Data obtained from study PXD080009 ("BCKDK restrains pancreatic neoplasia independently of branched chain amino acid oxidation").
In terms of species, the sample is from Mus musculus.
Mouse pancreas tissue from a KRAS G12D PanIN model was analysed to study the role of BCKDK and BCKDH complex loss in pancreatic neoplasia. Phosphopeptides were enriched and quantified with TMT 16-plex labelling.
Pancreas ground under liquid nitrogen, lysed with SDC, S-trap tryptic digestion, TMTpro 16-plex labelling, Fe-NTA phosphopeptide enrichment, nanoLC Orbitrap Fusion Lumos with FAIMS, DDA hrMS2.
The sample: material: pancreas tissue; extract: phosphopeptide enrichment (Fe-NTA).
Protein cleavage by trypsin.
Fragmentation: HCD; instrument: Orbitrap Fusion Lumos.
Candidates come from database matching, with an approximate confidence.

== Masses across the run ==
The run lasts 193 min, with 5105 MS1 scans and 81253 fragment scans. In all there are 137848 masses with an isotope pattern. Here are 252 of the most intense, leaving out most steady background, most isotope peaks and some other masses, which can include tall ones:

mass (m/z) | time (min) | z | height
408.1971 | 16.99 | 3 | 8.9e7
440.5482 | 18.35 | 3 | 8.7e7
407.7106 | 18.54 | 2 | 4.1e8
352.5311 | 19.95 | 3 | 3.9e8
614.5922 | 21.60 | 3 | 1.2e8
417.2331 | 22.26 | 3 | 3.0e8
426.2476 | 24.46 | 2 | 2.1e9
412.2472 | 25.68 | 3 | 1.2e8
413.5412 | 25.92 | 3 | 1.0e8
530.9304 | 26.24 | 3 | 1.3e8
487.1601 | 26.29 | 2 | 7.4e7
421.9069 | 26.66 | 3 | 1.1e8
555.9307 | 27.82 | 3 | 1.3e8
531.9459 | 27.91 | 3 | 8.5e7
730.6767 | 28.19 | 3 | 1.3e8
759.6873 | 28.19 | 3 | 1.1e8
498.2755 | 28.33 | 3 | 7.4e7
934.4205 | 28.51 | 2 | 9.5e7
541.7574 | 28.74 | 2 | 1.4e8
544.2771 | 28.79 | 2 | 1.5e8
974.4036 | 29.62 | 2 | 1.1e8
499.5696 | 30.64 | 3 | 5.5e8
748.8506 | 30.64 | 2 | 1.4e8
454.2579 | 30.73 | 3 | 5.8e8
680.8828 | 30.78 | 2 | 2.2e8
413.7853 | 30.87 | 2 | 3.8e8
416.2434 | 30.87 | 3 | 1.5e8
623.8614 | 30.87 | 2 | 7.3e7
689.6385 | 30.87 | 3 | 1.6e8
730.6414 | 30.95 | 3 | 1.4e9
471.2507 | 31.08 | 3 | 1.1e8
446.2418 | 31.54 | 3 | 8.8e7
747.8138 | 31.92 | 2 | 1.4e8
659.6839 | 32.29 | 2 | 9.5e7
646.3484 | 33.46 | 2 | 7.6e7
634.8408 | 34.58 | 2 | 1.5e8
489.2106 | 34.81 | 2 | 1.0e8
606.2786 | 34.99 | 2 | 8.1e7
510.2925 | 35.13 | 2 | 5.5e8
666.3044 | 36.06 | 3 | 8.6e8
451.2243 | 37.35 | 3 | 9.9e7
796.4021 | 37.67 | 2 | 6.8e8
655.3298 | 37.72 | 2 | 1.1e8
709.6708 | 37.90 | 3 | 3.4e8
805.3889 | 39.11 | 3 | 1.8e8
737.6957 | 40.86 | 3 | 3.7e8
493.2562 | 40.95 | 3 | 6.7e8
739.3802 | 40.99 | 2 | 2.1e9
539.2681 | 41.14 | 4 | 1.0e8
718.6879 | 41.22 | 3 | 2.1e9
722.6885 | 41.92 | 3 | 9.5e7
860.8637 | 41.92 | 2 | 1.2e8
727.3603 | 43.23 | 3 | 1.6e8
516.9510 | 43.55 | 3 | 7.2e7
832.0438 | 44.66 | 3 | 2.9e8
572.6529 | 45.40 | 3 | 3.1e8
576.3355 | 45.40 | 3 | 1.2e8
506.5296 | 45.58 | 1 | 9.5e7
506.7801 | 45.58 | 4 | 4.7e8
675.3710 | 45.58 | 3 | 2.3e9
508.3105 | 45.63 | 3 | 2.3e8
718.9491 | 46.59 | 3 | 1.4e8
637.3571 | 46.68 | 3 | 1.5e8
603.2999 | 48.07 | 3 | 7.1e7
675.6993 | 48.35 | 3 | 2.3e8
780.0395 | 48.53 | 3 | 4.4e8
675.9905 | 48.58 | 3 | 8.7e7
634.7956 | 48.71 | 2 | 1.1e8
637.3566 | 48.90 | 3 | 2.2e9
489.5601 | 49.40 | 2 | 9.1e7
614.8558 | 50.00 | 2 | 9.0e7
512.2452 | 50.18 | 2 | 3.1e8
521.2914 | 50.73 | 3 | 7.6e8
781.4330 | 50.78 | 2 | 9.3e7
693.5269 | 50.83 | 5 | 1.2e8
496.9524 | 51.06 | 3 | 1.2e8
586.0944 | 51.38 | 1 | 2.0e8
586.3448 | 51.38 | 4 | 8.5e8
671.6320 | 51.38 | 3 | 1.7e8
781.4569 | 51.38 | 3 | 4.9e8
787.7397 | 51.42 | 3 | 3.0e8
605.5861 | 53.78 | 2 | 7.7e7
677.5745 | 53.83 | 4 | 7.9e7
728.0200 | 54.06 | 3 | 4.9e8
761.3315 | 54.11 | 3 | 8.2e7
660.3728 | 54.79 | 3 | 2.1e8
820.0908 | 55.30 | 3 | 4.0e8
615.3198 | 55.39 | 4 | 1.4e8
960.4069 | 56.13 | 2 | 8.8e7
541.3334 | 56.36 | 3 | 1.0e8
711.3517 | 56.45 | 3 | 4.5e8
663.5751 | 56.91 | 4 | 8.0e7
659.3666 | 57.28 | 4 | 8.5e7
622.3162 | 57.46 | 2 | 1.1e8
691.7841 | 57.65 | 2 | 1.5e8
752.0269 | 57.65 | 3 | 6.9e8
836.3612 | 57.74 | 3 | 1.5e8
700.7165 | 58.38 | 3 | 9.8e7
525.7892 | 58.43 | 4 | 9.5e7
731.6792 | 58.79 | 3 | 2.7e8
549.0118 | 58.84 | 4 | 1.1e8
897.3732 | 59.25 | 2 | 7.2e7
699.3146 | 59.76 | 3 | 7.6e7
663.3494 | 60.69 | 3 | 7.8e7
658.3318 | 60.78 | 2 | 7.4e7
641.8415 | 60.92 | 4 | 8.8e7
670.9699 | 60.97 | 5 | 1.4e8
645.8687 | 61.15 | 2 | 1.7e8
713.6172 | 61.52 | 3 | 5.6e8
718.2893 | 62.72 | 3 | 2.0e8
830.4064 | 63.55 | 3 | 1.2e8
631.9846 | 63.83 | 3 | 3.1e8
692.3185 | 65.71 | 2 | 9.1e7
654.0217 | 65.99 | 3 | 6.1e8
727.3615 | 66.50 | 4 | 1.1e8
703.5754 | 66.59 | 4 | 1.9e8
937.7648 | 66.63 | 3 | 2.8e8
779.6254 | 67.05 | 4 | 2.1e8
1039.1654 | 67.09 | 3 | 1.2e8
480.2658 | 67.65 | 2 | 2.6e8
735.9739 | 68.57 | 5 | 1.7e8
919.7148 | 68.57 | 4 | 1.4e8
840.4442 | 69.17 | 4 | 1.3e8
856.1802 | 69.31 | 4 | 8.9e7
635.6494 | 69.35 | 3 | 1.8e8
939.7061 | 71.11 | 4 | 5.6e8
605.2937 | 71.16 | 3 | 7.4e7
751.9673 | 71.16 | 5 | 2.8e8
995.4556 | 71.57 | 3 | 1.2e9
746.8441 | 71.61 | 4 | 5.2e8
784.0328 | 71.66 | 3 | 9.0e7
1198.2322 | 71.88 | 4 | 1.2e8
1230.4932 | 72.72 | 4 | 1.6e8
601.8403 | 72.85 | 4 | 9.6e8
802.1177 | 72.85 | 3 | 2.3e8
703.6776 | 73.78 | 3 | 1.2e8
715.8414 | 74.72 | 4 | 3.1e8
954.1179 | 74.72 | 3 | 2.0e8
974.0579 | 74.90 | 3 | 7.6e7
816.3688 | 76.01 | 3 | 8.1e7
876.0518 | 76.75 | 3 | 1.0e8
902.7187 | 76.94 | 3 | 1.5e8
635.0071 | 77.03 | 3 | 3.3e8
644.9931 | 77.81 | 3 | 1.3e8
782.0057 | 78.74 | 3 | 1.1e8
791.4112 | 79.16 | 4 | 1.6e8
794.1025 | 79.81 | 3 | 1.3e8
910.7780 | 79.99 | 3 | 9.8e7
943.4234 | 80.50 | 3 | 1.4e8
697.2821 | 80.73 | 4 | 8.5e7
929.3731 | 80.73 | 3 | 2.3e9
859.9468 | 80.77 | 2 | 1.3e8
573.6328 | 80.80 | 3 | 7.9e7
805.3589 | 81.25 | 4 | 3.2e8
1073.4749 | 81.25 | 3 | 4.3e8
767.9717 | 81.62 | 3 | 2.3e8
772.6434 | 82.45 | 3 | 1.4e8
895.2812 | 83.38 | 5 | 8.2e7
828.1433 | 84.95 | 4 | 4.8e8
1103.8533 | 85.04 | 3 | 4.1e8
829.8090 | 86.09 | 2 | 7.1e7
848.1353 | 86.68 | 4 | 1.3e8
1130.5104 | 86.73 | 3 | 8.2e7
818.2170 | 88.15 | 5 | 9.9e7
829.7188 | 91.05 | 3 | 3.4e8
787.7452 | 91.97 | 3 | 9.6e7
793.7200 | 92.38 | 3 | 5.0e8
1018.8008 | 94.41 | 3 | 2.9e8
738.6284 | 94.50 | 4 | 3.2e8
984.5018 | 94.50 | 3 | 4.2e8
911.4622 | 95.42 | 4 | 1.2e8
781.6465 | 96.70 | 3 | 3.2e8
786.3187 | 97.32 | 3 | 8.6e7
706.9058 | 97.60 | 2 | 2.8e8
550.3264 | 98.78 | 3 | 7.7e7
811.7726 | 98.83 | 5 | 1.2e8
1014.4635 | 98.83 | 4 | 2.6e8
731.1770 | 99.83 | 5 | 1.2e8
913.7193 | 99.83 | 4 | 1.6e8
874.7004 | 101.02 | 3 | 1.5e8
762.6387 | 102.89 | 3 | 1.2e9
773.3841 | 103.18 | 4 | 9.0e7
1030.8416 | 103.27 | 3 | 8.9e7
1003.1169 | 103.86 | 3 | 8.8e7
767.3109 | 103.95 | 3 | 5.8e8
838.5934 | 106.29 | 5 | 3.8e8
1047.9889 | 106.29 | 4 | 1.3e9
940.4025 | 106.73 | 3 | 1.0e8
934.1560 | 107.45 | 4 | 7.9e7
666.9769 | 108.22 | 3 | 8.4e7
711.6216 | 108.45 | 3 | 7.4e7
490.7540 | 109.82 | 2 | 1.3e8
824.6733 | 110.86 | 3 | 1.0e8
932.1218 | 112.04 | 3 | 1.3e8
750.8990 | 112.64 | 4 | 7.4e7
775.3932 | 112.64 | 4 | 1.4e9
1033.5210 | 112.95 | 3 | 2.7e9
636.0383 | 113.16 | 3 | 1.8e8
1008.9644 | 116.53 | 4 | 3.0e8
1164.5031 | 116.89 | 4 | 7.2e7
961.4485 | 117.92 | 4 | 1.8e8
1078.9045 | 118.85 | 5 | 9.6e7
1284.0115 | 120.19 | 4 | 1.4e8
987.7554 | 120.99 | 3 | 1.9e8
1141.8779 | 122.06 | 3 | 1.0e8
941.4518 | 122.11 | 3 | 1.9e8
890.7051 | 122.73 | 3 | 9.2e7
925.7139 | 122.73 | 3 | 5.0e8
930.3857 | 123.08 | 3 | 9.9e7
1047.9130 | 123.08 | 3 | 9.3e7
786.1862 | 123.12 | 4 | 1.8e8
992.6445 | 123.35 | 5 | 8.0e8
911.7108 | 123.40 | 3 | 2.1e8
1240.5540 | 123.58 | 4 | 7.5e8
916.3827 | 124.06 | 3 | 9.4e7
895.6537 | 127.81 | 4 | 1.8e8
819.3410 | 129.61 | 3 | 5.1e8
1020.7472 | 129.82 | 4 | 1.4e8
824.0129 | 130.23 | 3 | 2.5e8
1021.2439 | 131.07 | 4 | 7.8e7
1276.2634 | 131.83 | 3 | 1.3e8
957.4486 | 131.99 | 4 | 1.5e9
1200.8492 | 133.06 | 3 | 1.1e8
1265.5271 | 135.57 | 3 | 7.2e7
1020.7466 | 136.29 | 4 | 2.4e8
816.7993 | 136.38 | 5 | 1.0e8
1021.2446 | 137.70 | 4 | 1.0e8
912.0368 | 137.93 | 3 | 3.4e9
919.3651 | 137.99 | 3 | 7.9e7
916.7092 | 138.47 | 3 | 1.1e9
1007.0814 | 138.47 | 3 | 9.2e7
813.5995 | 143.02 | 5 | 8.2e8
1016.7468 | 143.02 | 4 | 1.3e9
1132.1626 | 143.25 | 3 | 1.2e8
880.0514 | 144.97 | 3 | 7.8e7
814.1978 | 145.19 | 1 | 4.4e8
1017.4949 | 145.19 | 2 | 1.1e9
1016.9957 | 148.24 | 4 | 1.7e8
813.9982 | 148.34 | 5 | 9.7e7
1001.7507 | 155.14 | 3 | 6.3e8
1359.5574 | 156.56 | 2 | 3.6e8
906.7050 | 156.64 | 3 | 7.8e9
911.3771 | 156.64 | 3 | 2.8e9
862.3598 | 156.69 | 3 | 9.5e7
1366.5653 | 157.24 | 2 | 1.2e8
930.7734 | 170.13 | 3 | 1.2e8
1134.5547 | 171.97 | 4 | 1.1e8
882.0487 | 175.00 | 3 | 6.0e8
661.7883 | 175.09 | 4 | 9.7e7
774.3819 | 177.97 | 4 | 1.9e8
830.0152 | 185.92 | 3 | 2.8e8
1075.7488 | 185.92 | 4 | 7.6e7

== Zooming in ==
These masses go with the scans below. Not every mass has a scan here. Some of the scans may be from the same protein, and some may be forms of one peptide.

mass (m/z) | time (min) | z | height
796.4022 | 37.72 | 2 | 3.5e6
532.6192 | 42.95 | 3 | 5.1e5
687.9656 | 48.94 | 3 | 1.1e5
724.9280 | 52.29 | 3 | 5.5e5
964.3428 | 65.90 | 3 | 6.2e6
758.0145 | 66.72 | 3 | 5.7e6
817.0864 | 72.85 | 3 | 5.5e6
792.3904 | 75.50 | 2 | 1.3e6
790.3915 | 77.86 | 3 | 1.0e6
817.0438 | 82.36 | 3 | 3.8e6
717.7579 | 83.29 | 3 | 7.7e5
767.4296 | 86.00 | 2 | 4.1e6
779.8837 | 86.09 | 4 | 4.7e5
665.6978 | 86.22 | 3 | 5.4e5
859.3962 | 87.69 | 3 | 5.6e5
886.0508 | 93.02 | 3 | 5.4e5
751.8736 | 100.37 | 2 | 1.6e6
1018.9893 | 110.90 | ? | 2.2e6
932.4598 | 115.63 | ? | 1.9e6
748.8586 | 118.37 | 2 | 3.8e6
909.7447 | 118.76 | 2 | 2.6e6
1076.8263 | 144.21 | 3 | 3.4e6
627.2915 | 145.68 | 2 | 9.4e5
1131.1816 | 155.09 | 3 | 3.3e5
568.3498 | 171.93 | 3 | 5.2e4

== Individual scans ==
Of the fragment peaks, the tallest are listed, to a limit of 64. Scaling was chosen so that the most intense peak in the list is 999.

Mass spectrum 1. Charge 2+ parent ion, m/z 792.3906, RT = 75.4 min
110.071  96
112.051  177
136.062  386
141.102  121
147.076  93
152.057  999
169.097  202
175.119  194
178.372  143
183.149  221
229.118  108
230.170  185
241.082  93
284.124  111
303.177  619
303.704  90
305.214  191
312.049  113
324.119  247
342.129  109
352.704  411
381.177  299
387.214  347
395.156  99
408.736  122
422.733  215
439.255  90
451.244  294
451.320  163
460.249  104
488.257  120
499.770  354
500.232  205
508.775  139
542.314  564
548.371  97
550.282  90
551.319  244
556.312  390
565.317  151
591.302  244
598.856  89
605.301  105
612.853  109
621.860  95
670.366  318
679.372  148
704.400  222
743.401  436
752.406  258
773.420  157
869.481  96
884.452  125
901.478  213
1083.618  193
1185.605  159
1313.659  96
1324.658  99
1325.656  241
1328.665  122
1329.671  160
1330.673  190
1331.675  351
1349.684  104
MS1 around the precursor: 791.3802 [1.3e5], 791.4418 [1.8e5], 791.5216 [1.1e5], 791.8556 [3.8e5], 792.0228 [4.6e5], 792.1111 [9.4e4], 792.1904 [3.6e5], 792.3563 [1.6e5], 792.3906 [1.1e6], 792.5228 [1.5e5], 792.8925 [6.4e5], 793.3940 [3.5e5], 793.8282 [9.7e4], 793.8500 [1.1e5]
Ranked matches:
#1 (tmtpro)-QDS(ph)AGPILDGAR | 0.90
Protein: Cingulin-like protein 1 (Cgnl1, Q6AW69)
What each peak is: y1 = 175.119, y3 = 303.177, y9 = 869.481, p-H3PO4++ = 743.401, cleaved tag = 305.214

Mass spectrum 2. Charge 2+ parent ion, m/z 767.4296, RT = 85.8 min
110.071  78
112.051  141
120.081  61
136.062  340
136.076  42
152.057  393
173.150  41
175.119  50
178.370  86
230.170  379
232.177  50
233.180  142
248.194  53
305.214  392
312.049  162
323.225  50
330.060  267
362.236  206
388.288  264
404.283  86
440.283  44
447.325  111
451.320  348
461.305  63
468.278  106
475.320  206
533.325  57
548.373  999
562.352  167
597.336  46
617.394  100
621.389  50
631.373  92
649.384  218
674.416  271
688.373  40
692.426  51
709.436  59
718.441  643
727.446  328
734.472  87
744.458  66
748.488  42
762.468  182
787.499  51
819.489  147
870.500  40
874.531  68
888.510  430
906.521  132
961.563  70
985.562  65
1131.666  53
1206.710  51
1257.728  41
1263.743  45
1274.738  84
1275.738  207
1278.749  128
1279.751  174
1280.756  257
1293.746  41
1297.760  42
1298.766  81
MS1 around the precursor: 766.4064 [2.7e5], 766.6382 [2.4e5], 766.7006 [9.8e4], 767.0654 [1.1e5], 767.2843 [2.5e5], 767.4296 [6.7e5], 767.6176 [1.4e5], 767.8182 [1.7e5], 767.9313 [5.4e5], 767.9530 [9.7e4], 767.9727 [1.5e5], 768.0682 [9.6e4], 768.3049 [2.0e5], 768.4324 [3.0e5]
Ranked matches:
#1 (tmtpro)-GLSSLGS(ph)PK(tmtpro) | 0.99
Protein: Surfeit locus protein 6 (Surf6, P70279)
What each peak is: y1 = 451.320, y2 = 548.373, b1 = 362.236, b2 = 475.320, b3 = 562.352, b4 = 649.384, b5 = 762.468, b6 = 819.489, y3-H3PO4 = 617.394, y4-H3PO4 = 674.416, y5-H3PO4 = 787.499, y6-H3PO4 = 874.531, y7-H3PO4 = 961.563, b4-H2O = 631.373, b5-H2O = 744.458, b7-H3PO4 = 888.510, b8-H3PO4 = 985.562, a2 = 447.325, a4 = 621.389, a5 = 734.472, p-H3PO4++ = 718.441, cleaved tag = 305.214

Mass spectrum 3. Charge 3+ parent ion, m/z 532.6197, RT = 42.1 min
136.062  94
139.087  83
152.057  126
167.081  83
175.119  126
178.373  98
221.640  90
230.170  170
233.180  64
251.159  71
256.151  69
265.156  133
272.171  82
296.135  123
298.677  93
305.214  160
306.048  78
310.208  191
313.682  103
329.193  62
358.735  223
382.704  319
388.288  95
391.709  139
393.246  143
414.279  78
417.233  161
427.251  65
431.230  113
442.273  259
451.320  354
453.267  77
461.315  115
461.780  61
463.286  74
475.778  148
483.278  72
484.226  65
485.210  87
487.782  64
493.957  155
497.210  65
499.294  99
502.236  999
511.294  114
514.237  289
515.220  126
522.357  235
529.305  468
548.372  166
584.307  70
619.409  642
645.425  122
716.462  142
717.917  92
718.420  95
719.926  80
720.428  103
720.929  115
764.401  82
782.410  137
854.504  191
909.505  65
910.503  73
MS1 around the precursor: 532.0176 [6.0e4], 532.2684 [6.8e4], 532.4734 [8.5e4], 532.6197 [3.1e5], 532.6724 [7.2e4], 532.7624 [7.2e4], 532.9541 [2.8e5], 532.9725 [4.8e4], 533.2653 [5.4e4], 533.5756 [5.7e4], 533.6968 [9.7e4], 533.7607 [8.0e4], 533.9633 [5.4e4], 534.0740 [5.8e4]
Ranked matches:
#1 (tmtpro)-HSPSS(ph)PPAK(tmtpro) | 0.85
#2 (tmtpro)-HSPS(ph)SPPAK(tmtpro) | 0.10
Localization is not certain.
Protein: Cingulin-like protein 1 (Cgnl1, Q6AW69)
What each peak is for the first candidate: y1 = 451.320, y2 = 522.357, y3 = 619.409, y3++ = 310.208, y4 = 716.462, y4++ = 358.735, b1 = 442.273, b1++ = 221.640, b2 = 529.305, b2++ = 265.156, b3++ = 313.682, y5-H3PO4++ = 393.246, b2-H2O = 511.294, b2-H2O++ = 256.151, b5-H3PO4 = 782.410, b5-H3PO4++ = 391.709, a1 = 414.279, cleaved tag = 305.214

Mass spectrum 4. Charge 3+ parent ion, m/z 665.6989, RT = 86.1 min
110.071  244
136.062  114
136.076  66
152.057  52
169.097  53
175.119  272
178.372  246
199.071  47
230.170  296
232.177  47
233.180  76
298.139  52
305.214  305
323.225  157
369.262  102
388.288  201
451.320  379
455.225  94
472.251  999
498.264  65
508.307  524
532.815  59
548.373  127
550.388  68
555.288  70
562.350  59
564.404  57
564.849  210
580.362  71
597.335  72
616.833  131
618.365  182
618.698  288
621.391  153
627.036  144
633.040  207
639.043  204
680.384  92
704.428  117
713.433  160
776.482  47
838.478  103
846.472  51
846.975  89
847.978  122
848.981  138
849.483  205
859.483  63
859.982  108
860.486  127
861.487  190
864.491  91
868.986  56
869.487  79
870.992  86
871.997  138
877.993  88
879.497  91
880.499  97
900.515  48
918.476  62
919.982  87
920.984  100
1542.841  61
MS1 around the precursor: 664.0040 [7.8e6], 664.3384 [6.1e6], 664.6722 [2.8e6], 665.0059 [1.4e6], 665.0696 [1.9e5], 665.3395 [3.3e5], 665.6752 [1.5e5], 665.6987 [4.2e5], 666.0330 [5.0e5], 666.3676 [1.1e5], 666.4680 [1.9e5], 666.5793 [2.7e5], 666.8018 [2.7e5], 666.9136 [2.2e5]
Ranked matches:
#1 (tmtpro)-K(tmtpro)YDIITT(ph)PAER | 0.95
Protein: Membrane protein FAM174B (Fam174b, Q8K064)
What each peak is: y1 = 175.119, y4 = 472.251, b1++ = 369.262, b3++ = 508.307, b4++ = 564.849, b5++ = 621.391, b9++ = 846.472, y4-NH3 = 455.225, y5-H3PO4 = 555.288, b7-H3PO4++ = 713.433, p-H3PO4+++ = 633.040, PAE internal = 298.139, immonium Y = 136.076, cleaved tag = 305.214, b9++ 13C = 846.975

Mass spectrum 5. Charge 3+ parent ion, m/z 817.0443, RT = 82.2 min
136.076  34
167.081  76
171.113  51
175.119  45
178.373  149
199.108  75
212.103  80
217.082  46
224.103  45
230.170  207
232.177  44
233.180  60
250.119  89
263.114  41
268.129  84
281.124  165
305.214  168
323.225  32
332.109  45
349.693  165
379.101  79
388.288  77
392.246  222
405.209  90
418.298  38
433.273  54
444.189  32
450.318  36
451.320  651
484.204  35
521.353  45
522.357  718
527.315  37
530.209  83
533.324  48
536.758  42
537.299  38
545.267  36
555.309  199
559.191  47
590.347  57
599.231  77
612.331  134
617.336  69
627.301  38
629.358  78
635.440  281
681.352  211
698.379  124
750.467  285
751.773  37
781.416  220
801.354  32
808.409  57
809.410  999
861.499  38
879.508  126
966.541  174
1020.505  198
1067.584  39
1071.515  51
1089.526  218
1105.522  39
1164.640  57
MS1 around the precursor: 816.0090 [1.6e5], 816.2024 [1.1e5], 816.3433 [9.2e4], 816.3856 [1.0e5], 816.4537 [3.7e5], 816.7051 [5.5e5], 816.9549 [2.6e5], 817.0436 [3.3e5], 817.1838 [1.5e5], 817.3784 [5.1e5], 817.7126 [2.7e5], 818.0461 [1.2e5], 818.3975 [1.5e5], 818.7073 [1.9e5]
Ranked matches:
#1 (tmtpro)-SYGS(ph)QPNS(ph)PTSEDLAK(tmtpro) | 0.99
Protein: Cingulin-like protein 1 (Cgnl1, Q6AW69)
What each peak is: y1 = 451.320, y2 = 522.357, y3 = 635.440, y4 = 750.467, y5 = 879.508, y6 = 966.541, y7 = 1067.584, y8 = 1164.640, b1 = 392.246, b2 = 555.309, b3 = 612.331, y5-H2O = 861.499, y9-H3PO4++ = 617.336, b2-H2O = 537.299, b4-H3PO4 = 681.352, b5-H3PO4 = 809.410, b7-H3PO4 = 1020.505, a2 = 527.315, PT-CO internal = 171.113, PT internal = 199.108, PN internal = 212.103, SE internal = 217.082, SED internal = 332.109, PNS(ph) internal = 379.101, PTSED internal = 530.209, immonium Y = 136.076, cleaved tag = 305.214

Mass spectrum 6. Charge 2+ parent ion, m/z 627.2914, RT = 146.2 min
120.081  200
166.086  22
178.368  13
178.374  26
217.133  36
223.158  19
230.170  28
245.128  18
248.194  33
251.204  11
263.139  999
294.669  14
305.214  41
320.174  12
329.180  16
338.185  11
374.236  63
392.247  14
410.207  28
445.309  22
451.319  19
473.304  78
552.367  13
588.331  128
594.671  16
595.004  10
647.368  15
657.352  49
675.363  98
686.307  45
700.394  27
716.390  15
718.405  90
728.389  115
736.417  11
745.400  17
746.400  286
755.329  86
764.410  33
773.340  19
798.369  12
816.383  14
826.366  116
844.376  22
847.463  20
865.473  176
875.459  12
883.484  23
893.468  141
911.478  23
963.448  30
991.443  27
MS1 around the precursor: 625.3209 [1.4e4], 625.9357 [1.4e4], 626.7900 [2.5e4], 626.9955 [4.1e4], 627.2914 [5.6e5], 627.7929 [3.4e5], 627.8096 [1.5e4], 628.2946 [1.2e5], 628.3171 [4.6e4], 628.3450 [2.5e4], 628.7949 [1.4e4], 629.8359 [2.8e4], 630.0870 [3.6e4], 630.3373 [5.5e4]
Ranked matches:
#1 (tmtpro)-S(ph)VDSAFPF | 0.99
Protein: Cingulin-like protein 1 (Cgnl1, Q6AW69)
What each peak is: y1 = 166.086, y2 = 263.139, y3 = 410.207, b3 = 686.307, b4 = 773.340, b5 = 844.376, b6 = 991.443, y2-H2O = 245.128, b2-H3PO4 = 473.304, b3-H3PO4 = 588.331, b4-H3PO4 = 675.363, b4-H2O = 755.329, b5-H3PO4 = 746.400, b5-H2O = 826.366, b6-H3PO4 = 893.468, a5 = 816.383, a6 = 963.448, immonium F = 120.081, cleaved tag = 305.214

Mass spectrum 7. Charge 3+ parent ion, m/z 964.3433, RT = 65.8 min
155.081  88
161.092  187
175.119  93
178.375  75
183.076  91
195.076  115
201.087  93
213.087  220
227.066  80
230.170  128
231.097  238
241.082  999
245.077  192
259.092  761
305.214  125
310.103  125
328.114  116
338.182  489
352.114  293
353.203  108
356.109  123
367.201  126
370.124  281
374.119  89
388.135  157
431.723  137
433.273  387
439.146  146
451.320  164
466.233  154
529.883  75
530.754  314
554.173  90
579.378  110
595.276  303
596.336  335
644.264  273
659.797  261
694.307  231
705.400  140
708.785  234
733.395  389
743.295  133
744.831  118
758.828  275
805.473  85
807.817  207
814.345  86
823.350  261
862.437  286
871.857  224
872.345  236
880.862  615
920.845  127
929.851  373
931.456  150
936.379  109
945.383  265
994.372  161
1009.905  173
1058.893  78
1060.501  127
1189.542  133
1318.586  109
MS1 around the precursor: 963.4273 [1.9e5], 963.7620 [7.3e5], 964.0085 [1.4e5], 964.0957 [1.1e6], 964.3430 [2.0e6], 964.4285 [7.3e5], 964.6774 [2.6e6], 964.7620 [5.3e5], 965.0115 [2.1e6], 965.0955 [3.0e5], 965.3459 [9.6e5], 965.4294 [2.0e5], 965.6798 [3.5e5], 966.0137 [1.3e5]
Ranked matches:
#1 (tmtpro)-QYHES(ph)EEES(ph)EEDEEEEEEAA | 0.99
Protein: Probable RNA-binding protein EIF1AD (Eif1ad, Q3THJ3)
What each peak is: y2 = 161.092, b1 = 433.273, b2 = 596.336, b3 = 733.395, b3++ = 367.201, b4 = 862.437, b4++ = 431.723, b7++ = 644.264, b8++ = 708.785, b5-H3PO4 = 931.456, b5-H3PO4++ = 466.233, b6-H3PO4 = 1060.501, b6-H3PO4++ = 530.754, b7-H3PO4 = 1189.542, b7-H3PO4++ = 595.276, b8-H3PO4 = 1318.586, b8-H3PO4++ = 659.797, b9-H3PO4++ = 743.295, b10-H3PO4++ = 807.817, b11-H3PO4++ = 872.345, b12-H3PO4++ = 929.851, b13-H3PO4++ = 994.372, b14-H3PO4++ = 1058.893, a3 = 705.400, EED-H2O internal = 356.109, EEE-H2O internal = 370.124, EED internal = 374.119, EEE internal = 388.135, cleaved tag = 305.214

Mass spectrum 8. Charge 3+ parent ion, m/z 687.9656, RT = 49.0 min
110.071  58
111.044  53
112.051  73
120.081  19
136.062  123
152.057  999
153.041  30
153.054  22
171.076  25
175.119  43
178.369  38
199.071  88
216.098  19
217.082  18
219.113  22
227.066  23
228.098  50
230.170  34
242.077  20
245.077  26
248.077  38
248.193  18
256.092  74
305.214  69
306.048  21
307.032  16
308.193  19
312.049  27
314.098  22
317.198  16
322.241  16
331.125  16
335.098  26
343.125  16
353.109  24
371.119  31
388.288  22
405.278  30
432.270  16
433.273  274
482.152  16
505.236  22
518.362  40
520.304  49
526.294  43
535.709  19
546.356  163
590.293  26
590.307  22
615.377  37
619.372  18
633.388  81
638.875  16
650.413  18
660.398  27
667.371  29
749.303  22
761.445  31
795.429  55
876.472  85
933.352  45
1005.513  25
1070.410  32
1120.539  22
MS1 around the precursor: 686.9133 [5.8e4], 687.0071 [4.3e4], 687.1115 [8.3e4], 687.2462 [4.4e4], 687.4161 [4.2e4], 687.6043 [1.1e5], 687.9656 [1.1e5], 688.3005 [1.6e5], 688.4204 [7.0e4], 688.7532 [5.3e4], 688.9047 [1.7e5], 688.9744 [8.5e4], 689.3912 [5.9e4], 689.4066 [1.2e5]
Ranked matches:
#1 (tmtpro)-QSFQVHS(ph)DEDNSER | 0.99
Protein: LYR motif-containing protein 9 (Lyrm9, Q3UN90)
What each peak is: y1 = 175.119, y4 = 505.236, y6 = 749.303, b1 = 433.273, b2 = 520.304, b3 = 667.371, b4 = 795.429, y8-H3PO4 = 933.352, y9-H3PO4 = 1070.410, y9-H3PO4++ = 535.709, a1 = 405.278, immonium H = 110.071, immonium F = 120.081, cleaved tag = 305.214

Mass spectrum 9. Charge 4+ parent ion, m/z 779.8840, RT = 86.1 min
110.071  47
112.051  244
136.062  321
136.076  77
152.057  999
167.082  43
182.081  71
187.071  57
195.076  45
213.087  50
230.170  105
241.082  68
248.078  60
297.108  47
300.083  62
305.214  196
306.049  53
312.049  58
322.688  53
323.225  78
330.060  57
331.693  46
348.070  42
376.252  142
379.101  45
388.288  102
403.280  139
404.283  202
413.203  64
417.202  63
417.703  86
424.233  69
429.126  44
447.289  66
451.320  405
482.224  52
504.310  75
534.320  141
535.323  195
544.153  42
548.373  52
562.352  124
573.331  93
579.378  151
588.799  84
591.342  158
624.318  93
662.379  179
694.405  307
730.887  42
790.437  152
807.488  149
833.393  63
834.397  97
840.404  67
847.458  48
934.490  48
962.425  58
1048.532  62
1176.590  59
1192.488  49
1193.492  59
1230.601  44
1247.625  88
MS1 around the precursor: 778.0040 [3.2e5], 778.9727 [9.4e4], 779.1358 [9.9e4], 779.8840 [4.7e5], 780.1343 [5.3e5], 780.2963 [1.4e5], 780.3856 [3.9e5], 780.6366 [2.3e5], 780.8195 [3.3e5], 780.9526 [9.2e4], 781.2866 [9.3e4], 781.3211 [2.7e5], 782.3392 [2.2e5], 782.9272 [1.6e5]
Ranked matches:
#1 (tmtpro)-AAGSAQGSNQAPNS(ph)PSEGNSLLDQK(tmtpro) | 0.70
#2 (tmtpro)-AAGSAQGSNQAPNSPS(ph)EGNSLLDQK(tmtpro) | 0.15
#3 (tmtpro)-AAGSAQGSNQAPNSPSEGNS(ph)LLDQK(tmtpro) | 0.15
Localization is not certain.
Protein: Cingulin-like protein 1 (Cgnl1, Q6AW69)
What each peak is for the first candidate: y1 = 451.320, y2 = 579.378, y3 = 694.405, y4 = 807.488, b1 = 376.252, b2 = 447.289, b3 = 504.310, b4 = 591.342, b5 = 662.379, b6 = 790.437, b7 = 847.458, b8 = 934.490, b9 = 1048.532, b10 = 1176.590, b11 = 1247.625, y2-NH3 = 562.352, b4-H2O = 573.331, b11-NH3 = 1230.601, PNS(ph) internal = 379.101, cleaved tag = 305.214

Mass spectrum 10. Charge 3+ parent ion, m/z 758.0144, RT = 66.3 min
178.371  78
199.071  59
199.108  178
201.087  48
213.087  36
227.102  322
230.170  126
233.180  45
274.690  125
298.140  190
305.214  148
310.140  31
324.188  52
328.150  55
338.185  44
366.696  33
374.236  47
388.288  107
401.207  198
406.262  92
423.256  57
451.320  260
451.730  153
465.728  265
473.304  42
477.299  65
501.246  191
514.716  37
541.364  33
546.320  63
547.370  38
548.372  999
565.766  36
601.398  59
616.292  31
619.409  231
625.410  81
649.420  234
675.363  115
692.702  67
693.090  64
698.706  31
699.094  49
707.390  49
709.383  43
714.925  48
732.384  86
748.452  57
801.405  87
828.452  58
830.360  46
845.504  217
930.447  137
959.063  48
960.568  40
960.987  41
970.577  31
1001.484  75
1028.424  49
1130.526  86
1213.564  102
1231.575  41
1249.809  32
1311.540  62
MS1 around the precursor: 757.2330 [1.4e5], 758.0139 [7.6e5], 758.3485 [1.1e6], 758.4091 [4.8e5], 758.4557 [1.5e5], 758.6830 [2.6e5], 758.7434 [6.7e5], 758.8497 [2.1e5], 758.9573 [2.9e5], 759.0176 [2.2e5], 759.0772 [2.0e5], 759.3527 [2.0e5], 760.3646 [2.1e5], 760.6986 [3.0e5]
Ranked matches:
#1 (tmtpro)-TAS(ph)EGS(ph)EAETPEAPK(tmtpro) | 0.90
#2 (tmtpro)-TAS(ph)EGSEAET(ph)PEAPK(tmtpro) | 0.10
Localization is not certain.
Protein: La-related protein 7 (Larp7, Q05CL8)
What each peak is for the first candidate: y1 = 451.320, y2 = 548.372, y2++ = 274.690, y3 = 619.409, y4 = 748.452, y5 = 845.504, y5++ = 423.256, b1 = 406.262, b2 = 477.299, b5 = 830.360, y3-H2O = 601.398, b3-H3PO4 = 546.320, b4-H3PO4 = 675.363, b5-H3PO4 = 732.384, b7-H3PO4 = 1028.424, PEA internal = 298.140, ETP-H2O internal = 310.140, ETP internal = 328.150, cleaved tag = 305.214

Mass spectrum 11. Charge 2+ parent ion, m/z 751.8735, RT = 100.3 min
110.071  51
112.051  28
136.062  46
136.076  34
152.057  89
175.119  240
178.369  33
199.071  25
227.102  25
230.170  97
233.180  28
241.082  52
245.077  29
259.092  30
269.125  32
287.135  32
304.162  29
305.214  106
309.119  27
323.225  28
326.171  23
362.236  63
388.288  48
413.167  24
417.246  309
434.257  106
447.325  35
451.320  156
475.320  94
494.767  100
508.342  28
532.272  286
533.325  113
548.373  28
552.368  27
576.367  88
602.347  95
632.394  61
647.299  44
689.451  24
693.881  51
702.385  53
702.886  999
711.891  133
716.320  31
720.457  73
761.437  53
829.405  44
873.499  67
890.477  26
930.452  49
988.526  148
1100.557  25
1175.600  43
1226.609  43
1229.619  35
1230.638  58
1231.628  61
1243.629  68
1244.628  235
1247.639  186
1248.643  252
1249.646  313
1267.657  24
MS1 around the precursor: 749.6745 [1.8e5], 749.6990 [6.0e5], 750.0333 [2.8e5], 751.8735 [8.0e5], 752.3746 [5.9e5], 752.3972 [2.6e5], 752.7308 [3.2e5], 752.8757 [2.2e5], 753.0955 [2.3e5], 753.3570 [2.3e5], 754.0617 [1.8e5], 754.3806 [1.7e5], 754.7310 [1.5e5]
Ranked matches:
#1 (tmtpro)-GLTLS(ph)DDLER | 0.99
Protein: Eukaryotic translation initiation factor 5 (Eif5, P59325)
What each peak is: y1 = 175.119, y2 = 304.162, y3 = 417.246, y4 = 532.272, y5 = 647.299, b1 = 362.236, b2 = 475.320, b3 = 576.367, b4 = 689.451, y2-NH3 = 287.135, y6-H3PO4 = 716.320, y7-H3PO4 = 829.405, y8-H3PO4 = 930.452, b6-H3PO4 = 873.499, b7-H3PO4 = 988.526, a2 = 447.325, a3 = 548.373, p-H3PO4++ = 702.886, cleaved tag = 305.214

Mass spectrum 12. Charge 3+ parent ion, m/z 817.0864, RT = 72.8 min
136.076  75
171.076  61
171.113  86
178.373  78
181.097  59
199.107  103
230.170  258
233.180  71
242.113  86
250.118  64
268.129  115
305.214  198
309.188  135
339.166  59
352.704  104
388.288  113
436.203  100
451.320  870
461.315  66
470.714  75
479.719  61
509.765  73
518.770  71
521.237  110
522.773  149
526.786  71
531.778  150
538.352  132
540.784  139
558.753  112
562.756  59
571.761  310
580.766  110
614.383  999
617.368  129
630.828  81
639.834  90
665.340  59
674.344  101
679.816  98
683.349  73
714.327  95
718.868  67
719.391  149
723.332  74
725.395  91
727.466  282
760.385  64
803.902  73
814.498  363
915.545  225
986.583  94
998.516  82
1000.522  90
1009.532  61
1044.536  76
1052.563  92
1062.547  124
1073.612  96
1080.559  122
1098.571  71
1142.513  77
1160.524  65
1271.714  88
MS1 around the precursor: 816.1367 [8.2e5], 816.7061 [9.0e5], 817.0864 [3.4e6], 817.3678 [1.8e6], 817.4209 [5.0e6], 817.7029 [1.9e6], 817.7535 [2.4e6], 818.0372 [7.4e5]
Ranked matches:
#1 (tmtpro)-RSS(ph)SSSTTPTSATSLYK(tmtpro) | 0.70
#2 (tmtpro)-RS(ph)SSSSTTPTSATSLYK(tmtpro) | 0.25
Localization is not certain.
Protein: Cingulin-like protein 1 (Cgnl1, Q6AW69)
What each peak is for the first candidate: y1 = 451.320, y2 = 614.383, y3 = 727.466, y4 = 814.498, y5 = 915.545, y6 = 986.583, y7 = 1073.612, y9 = 1271.714, b1 = 461.315, b3-H3PO4 = 617.368, b3-H3PO4++ = 309.188, b4-H3PO4++ = 352.704, b5-H2O++ = 436.203, b6-H2O++ = 479.719, b8-H3PO4 = 1080.559, b8-H2O = 1160.524, b8-H3PO4++ = 540.784, b8-H2O++ = 580.766, b10-H3PO4++ = 639.834, b10-H2O++ = 679.816, b11-H3PO4++ = 683.349, b11-H2O++ = 723.332, b12-H3PO4++ = 718.868, TP-CO internal = 171.113, TP-H2O internal = 181.097, TP internal = 199.107, immonium Y = 136.076, cleaved tag = 305.214

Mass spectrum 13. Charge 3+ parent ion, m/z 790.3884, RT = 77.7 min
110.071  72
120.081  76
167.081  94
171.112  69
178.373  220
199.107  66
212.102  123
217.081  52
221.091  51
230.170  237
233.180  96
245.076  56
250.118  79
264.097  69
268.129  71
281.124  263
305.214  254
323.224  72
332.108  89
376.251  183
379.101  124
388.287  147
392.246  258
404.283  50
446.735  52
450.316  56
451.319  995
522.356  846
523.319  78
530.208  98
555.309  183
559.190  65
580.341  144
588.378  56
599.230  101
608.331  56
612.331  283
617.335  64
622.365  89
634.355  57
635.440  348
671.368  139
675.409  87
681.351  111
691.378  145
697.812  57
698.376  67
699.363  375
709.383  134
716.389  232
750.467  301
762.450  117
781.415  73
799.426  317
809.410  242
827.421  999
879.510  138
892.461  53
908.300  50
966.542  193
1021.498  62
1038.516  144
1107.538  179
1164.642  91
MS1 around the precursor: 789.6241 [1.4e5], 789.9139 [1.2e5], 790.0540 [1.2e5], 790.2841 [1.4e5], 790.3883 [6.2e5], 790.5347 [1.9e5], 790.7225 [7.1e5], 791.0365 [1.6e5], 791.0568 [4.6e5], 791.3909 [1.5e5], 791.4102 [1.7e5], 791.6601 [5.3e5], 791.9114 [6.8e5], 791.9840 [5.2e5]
Relative to scan 5, the neutral mass is about 79.97 Da lighter. The peaks in common include scan 5's b3, y1, y2, y3, y4, y5, y6 and y8.
Ranked matches:
#1 (tmtpro)-SYGSQPNS(ph)PTSEDLAK(tmtpro) | 0.98
Protein: Cingulin-like protein 1 (Cgnl1, Q6AW69)
What each peak is: y1 = 451.319, y2 = 522.356, y3 = 635.440, y4 = 750.467, y5 = 879.510, y6 = 966.542, y8 = 1164.642, b1 = 392.246, b2 = 555.309, b3 = 612.331, b4 = 699.363, b5 = 827.421, b7 = 1038.516, y9-H3PO4++ = 617.335, b4-H2O = 681.351, b5-H2O = 809.410, b7-NH3 = 1021.498, b8-H3PO4 = 1107.538, a4 = 671.368, a5 = 799.426, PT-CO internal = 171.112, PT internal = 199.107, PN internal = 212.102, SE internal = 217.081, YG internal = 221.091, ED internal = 245.076, SED internal = 332.108, PNS(ph) internal = 379.101, PTSED internal = 530.208, cleaved tag = 305.214

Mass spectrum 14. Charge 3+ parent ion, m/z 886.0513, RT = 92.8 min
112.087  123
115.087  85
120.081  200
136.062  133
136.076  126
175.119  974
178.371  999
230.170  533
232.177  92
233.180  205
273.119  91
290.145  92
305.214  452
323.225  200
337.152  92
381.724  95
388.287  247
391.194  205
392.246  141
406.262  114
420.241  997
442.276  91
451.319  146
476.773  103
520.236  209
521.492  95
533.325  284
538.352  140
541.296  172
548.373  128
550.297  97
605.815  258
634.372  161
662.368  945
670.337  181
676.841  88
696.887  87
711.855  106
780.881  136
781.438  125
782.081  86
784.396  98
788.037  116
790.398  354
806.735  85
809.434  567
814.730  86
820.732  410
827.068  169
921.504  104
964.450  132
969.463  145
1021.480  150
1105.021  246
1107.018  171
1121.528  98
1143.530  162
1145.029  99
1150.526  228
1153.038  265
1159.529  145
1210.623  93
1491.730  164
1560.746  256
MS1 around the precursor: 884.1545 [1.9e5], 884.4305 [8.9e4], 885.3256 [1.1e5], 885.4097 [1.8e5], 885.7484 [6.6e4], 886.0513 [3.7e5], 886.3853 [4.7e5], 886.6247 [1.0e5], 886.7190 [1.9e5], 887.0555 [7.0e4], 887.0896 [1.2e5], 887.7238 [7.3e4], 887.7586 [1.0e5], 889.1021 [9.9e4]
Ranked matches:
#1 (tmtpro)-DLEFC(cam)S(ph)T(ph)EEEK(tmtpro)ETDR | 0.99
Protein: La-related protein 7 (Larp7, Q05CL8)
What each peak is: y1 = 175.119, y2 = 290.145, y3 = 391.194, y4 = 520.236, y5++ = 476.773, y6++ = 541.296, y7 = 1210.623, y7++ = 605.815, y8++ = 670.337, b1 = 420.241, b2 = 533.325, b3 = 662.368, b4 = 809.434, b5 = 969.463, y2-NH3 = 273.119, y9-H3PO4++ = 711.855, a1 = 392.246, a3 = 634.372, a4 = 781.438, immonium R-NH3 = 112.087, immonium F = 120.081, cleaved tag = 305.214

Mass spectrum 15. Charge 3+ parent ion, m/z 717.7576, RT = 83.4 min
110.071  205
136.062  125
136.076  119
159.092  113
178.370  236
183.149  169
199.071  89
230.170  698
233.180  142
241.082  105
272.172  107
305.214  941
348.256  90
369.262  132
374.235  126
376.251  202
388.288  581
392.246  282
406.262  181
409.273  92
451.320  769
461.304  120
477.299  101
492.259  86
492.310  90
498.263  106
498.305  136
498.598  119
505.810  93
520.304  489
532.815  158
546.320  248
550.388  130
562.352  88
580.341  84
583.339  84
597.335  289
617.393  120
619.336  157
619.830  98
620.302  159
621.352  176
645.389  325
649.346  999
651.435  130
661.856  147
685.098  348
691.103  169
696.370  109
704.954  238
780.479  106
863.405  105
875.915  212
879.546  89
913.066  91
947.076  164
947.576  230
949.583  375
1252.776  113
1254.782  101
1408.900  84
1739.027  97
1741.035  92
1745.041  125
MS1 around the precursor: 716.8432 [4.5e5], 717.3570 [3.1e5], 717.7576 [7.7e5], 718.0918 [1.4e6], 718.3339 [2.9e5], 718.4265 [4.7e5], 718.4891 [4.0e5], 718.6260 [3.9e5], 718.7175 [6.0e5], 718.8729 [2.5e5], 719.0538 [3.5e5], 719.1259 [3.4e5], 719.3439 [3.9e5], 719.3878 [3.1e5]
Ranked matches:
#1 (tmtpro)-TAS(ph)VPK(tmtpro)VETVK(tmtpro) | 0.99
Protein: Eukaryotic translation initiation factor 5 (Eif5, P59325)
What each peak is: y1 = 451.320, y2 = 550.388, y3 = 651.435, y4 = 780.479, y5 = 879.546, y7 = 1408.900, y7++ = 704.954, b1 = 406.262, b2 = 477.299, b3-H3PO4 = 546.320, b4-H3PO4 = 645.389, p-H3PO4+++ = 685.098, cleaved tag = 305.214

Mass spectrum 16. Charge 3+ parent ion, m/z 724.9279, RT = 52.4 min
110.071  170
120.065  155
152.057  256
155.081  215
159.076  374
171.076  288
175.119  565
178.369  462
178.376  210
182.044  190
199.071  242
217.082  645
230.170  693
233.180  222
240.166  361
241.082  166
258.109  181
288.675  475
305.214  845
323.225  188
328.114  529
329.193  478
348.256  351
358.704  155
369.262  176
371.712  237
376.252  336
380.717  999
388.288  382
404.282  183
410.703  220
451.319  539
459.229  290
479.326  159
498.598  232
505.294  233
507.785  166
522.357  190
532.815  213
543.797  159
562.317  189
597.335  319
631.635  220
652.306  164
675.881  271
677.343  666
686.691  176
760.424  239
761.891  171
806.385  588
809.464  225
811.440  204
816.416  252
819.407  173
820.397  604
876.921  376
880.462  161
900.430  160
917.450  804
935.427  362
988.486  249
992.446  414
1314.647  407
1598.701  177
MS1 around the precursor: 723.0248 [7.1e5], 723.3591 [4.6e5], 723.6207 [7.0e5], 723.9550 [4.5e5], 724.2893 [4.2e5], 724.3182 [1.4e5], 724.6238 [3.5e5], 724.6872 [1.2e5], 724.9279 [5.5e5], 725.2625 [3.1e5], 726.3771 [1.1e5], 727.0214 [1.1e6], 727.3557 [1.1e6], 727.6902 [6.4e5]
Ranked matches:
#1 (tmtpro)-AEGDEEGPS(ph)GAS(ph)EEEDT | 0.85
#2 (tmtpro)-AEGDEEGPSGAS(ph)EEEDT(ph) | 0.10
Localization is not certain.
Protein: Tripartite motif-containing protein 44 (Trim44, Q9QXA7)
What each peak is for the first candidate: y1 = 120.065, b1 = 376.252, b2 = 505.294, b3 = 562.317, b4 = 677.343, b5 = 806.385, b6 = 935.427, b7 = 992.446, y2-H2O = 217.082, a1 = 348.256, cleaved tag = 305.214

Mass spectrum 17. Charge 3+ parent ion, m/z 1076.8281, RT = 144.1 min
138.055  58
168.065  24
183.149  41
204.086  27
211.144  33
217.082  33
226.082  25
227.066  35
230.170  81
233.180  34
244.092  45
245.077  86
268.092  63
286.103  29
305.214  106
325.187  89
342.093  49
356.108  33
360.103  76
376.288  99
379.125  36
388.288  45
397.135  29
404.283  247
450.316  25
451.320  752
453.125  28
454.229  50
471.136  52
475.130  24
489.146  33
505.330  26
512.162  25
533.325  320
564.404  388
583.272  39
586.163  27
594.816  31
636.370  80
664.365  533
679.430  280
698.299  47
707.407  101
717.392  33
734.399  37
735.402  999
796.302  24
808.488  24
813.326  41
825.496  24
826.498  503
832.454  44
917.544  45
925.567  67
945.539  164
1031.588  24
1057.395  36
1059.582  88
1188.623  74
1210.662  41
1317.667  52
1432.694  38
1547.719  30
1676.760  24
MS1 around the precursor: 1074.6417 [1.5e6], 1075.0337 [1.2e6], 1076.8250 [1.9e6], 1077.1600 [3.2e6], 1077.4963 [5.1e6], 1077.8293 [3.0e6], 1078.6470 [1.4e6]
Ranked matches:
#1 (tmtpro)-VEMAPLNEEDDEDEDS(ph)TVFDIK(tmtpro) | 0.80
#2 (tmtpro)-VEMAPLNEEDDEDEDST(ph)VFDIK(tmtpro) | 0.20
Localization is not certain.
Protein: Membrane protein FAM174B (Fam174b, Q8K064)
What each peak is for the first candidate: y1 = 451.320, y2 = 564.404, y3 = 679.430, y4 = 826.498, y5 = 925.567, b1 = 404.283, b2 = 533.325, b3 = 664.365, b4 = 735.402, b5 = 832.454, b6 = 945.539, b7 = 1059.582, b8 = 1188.623, b9 = 1317.667, b10 = 1432.694, b11 = 1547.719, b12 = 1676.760, y4-H2O = 808.488, y8-H3PO4 = 1210.662, b4-H2O = 717.392, a1 = 376.288, a2 = 505.330, a3 = 636.370, a4 = 707.407, a6 = 917.544, a7 = 1031.588, PL-CO internal = 183.149, PL internal = 211.144, ED-CO internal = 217.082, NE-H2O internal = 226.082, ED-H2O internal = 227.066, NE internal = 244.092, ED internal = 245.077, PLN internal = 325.187, EDD-H2O internal = 342.093, EDD internal = 360.103, PLNE internal = 454.229, DDED internal = 475.130, EEDD internal = 489.146, PLNEE internal = 583.272, PLNEED internal = 698.299, cleaved tag = 305.214

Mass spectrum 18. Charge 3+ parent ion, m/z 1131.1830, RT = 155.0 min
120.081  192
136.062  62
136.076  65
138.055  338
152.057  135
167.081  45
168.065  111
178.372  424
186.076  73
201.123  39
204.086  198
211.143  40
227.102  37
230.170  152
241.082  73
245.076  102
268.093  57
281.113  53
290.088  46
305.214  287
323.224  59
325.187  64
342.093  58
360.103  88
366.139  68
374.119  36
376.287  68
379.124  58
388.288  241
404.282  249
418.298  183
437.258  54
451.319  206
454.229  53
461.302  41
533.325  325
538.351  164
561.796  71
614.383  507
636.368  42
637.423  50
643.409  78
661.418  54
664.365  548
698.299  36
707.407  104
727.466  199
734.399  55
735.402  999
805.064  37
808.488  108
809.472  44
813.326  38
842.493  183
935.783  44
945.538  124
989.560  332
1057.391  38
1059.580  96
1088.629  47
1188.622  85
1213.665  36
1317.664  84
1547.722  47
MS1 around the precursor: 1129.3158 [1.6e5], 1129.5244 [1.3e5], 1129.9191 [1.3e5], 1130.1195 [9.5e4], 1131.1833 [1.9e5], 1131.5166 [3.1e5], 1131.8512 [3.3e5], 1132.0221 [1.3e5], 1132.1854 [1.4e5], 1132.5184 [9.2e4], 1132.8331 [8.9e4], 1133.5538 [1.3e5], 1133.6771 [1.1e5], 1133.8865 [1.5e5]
Ranked matches:
#1 (tmtpro)-VEMAPLNEEDDEDEDS(ph)TVFDIK(tmtpro)Y | 0.75
#2 (tmtpro)-VEMAPLNEEDDEDEDST(ph)VFDIK(tmtpro)Y | 0.25
Localization is not certain.
Protein: Membrane protein FAM174B (Fam174b, Q8K064)
What each peak is for the first candidate: y2 = 614.383, y3 = 727.466, y4 = 842.493, y5 = 989.560, y6 = 1088.629, b1 = 404.282, b2 = 533.325, b3 = 664.365, b4 = 735.402, b6 = 945.538, b7 = 1059.580, b8 = 1188.622, b9 = 1317.664, b11 = 1547.722, a1 = 376.287, a3 = 636.368, a4 = 707.407, TV internal = 201.123, PL internal = 211.143, ED internal = 245.076, PLN internal = 325.187, EDD-H2O internal = 342.093, EDD internal = 360.103, EED internal = 374.119, PLNE internal = 454.229, DIK(tmtpro) internal = 661.418, PLNEED internal = 698.299, FDIK(tmtpro) internal = 808.488, immonium F = 120.081, immonium Y = 136.076, cleaved tag = 305.214

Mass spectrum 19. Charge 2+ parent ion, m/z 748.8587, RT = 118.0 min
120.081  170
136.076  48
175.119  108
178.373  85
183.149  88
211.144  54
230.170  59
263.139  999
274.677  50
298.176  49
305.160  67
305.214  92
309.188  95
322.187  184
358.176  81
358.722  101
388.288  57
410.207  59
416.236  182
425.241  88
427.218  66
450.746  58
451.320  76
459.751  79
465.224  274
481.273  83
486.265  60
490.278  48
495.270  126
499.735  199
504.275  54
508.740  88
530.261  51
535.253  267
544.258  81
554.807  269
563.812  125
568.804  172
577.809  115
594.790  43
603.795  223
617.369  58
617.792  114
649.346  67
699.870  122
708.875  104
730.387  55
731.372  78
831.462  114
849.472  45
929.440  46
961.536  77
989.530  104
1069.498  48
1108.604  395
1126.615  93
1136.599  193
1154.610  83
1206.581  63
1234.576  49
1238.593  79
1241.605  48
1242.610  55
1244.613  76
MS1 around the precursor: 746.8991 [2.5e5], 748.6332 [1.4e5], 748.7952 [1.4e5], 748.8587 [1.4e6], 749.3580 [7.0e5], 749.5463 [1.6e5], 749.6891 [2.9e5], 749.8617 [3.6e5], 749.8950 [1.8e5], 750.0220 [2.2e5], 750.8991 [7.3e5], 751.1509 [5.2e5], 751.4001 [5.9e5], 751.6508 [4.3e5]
Relative to scan 6, this peptide measures about 243.13 Da heavier. The peaks in common include that scan's y2 and y3. Moved by the same mass: scan 6's b3 to 929.440 (b5 here), b6 to 1234.576 (b8 here).
Ranked matches:
#1 (tmtpro)-SRS(ph)VDSAFPF | 0.65
#2 (tmtpro)-S(ph)RSVDSAFPF | 0.30
Localization is not certain.
Protein: Cingulin-like protein 1 (Cgnl1, Q6AW69)
What each peak is for the first candidate: y2 = 263.139, y3 = 410.207, b5 = 929.440, b5++ = 465.224, b6++ = 508.740, b7++ = 544.258, b8 = 1234.576, b8++ = 617.792, b3-H3PO4 = 617.369, b5-H3PO4 = 831.462, b5-H3PO4++ = 416.236, b6-H3PO4++ = 459.751, b6-H2O++ = 499.735, b7-H3PO4 = 989.530, b7-H2O = 1069.498, b7-H3PO4++ = 495.270, b7-H2O++ = 535.253, b8-H3PO4 = 1136.599, b8-H3PO4++ = 568.804, a8 = 1206.581, p-H3PO4++ = 699.870, immonium F = 120.081, cleaved tag = 305.214

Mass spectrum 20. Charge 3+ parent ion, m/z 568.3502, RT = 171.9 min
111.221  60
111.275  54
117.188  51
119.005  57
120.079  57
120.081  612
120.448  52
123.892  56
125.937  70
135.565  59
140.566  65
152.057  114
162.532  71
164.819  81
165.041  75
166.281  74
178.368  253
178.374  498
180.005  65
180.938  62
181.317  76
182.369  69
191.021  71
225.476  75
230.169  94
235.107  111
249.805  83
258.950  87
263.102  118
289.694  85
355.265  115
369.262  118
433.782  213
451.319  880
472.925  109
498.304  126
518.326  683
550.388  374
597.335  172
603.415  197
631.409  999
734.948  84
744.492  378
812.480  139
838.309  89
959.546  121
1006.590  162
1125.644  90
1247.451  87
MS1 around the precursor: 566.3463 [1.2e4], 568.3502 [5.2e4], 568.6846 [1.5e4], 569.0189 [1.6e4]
Ranked matches:
#1 (tmtpro)-VNILFDFVK(tmtpro) | 0.99
Protein: Eukaryotic translation initiation factor 5 (Eif5, P59325)
What each peak is: y1 = 451.319, y2 = 550.388, y4 = 812.480, y5 = 959.546, b2 = 518.326, b3 = 631.409, b4 = 744.492, b6 = 1006.590, a3 = 603.415, FD-CO internal = 235.107, FD internal = 263.102, immonium F = 120.081

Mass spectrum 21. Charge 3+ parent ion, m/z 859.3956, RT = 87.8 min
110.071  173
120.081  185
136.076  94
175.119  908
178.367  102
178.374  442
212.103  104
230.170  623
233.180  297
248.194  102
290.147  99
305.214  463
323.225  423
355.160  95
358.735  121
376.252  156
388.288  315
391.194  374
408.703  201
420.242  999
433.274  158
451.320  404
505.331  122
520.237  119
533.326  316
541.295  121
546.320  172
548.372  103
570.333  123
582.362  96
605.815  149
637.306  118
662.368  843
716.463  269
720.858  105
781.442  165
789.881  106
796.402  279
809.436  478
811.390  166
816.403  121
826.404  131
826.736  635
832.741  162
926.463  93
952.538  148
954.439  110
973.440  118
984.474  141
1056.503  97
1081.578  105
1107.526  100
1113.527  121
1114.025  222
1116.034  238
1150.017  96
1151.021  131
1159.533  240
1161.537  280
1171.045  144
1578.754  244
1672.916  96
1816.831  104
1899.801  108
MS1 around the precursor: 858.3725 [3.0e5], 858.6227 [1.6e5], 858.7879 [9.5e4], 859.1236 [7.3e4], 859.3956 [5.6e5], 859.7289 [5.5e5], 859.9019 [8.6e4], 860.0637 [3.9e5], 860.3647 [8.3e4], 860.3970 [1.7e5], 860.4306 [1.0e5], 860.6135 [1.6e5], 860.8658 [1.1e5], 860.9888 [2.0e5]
Relative to scan 14, this peptide measures about 79.97 Da lighter. Shared peaks include scan 14's b3, b4, y1, y2, y3, y4, y6++ and y7++.
Ranked matches:
#1 (tmtpro)-DLEFC(cam)S(ph)TEEEK(tmtpro)ETDR | 0.75
#2 (tmtpro)-DLEFC(cam)ST(ph)EEEK(tmtpro)ETDR | 0.20
Localization is not certain.
Protein: La-related protein 7 (Larp7, Q05CL8)
What each peak is for the first candidate: y1 = 175.119, y2 = 290.147, y3 = 391.194, y4 = 520.237, y5 = 952.538, y6 = 1081.578, y6++ = 541.295, y7++ = 605.815, y9++ = 720.858, b1 = 420.242, b2 = 533.326, b3 = 662.368, b4 = 809.436, y12-H3PO4 = 1816.831, y13-H3PO4++ = 973.440, a2 = 505.331, a4 = 781.442, p-H3PO4+++ = 826.736, immonium F = 120.081, cleaved tag = 305.214

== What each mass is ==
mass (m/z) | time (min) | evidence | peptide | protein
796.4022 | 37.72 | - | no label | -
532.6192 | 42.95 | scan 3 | (tmtpro)-HSPSS(ph)PPAK(tmtpro) (site uncertain) | Cgnl1
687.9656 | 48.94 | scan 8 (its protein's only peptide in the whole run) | (tmtpro)-QSFQVHS(ph)DEDNSER | Lyrm9 (rests on one peptide)
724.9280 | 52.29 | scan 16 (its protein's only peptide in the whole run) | (tmtpro)-AEGDEEGPS(ph)GAS(ph)EEEDT (site uncertain) | Trim44 (rests on one peptide)
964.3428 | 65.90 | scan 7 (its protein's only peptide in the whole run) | (tmtpro)-QYHES(ph)EEES(ph)EEDEEEEEEAA | Eif1ad (rests on one peptide)
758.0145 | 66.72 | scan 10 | (tmtpro)-TAS(ph)EGS(ph)EAETPEAPK(tmtpro) (site uncertain) | Larp7
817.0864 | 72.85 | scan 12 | (tmtpro)-RSS(ph)SSSTTPTSATSLYK(tmtpro) (site uncertain) | Cgnl1
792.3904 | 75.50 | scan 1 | (tmtpro)-QDS(ph)AGPILDGAR | Cgnl1
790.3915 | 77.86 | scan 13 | (tmtpro)-SYGSQPNS(ph)PTSEDLAK(tmtpro) | Cgnl1
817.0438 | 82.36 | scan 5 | (tmtpro)-SYGS(ph)QPNS(ph)PTSEDLAK(tmtpro) | Cgnl1
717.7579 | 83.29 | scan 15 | (tmtpro)-TAS(ph)VPK(tmtpro)VETVK(tmtpro) | Eif5
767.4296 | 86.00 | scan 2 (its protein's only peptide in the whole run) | (tmtpro)-GLSSLGS(ph)PK(tmtpro) | Surf6 (rests on one peptide)
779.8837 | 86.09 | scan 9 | (tmtpro)-AAGSAQGSNQAPNS(ph)PSEGNSLLDQK(tmtpro) (site uncertain) | Cgnl1
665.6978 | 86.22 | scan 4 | (tmtpro)-K(tmtpro)YDIITT(ph)PAER | Fam174b
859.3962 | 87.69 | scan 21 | (tmtpro)-DLEFC(cam)S(ph)TEEEK(tmtpro)ETDR (site uncertain) | Larp7
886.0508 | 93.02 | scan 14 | (tmtpro)-DLEFC(cam)S(ph)T(ph)EEEK(tmtpro)ETDR | Larp7
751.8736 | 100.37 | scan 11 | (tmtpro)-GLTLS(ph)DDLER | Eif5
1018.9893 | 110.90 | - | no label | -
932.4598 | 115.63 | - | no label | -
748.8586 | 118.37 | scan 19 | (tmtpro)-SRS(ph)VDSAFPF (site uncertain) | Cgnl1
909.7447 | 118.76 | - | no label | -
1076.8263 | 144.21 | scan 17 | (tmtpro)-VEMAPLNEEDDEDEDS(ph)TVFDIK(tmtpro) (site uncertain) | Fam174b
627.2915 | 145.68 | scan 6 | (tmtpro)-S(ph)VDSAFPF | Cgnl1
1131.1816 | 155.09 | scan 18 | (tmtpro)-VEMAPLNEEDDEDEDS(ph)TVFDIK(tmtpro)Y (site uncertain) | Fam174b
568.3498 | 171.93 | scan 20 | (tmtpro)-VNILFDFVK(tmtpro) | Eif5

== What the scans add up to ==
- Scans 1, 3, 5, 6, 9, 12, 13 and 19: 7 peptides of Cingulin-like protein 1 (Cgnl1, Q6AW69). These scans cover residues 196-211, 282-293, 296-312, 387-396, 439-447 and 588-612 of its 1297 residues.
- Scans 4, 17 and 18: 3 peptides of Membrane protein FAM174B (Fam174b, Q8K064). These scans cover residues 119-152 of its 153 residues.
- Scans 10, 14 and 21: 2 peptides of La-related protein 7 (Larp7, Q05CL8). These scans cover residues 251-265 and 329-343 of its 570 residues.
- Scans 11, 15 and 20: 3 peptides of Eukaryotic translation initiation factor 5 (Eif5, P59325). These scans cover residues 223-232, 238-246 and 406-416 of its 429 residues.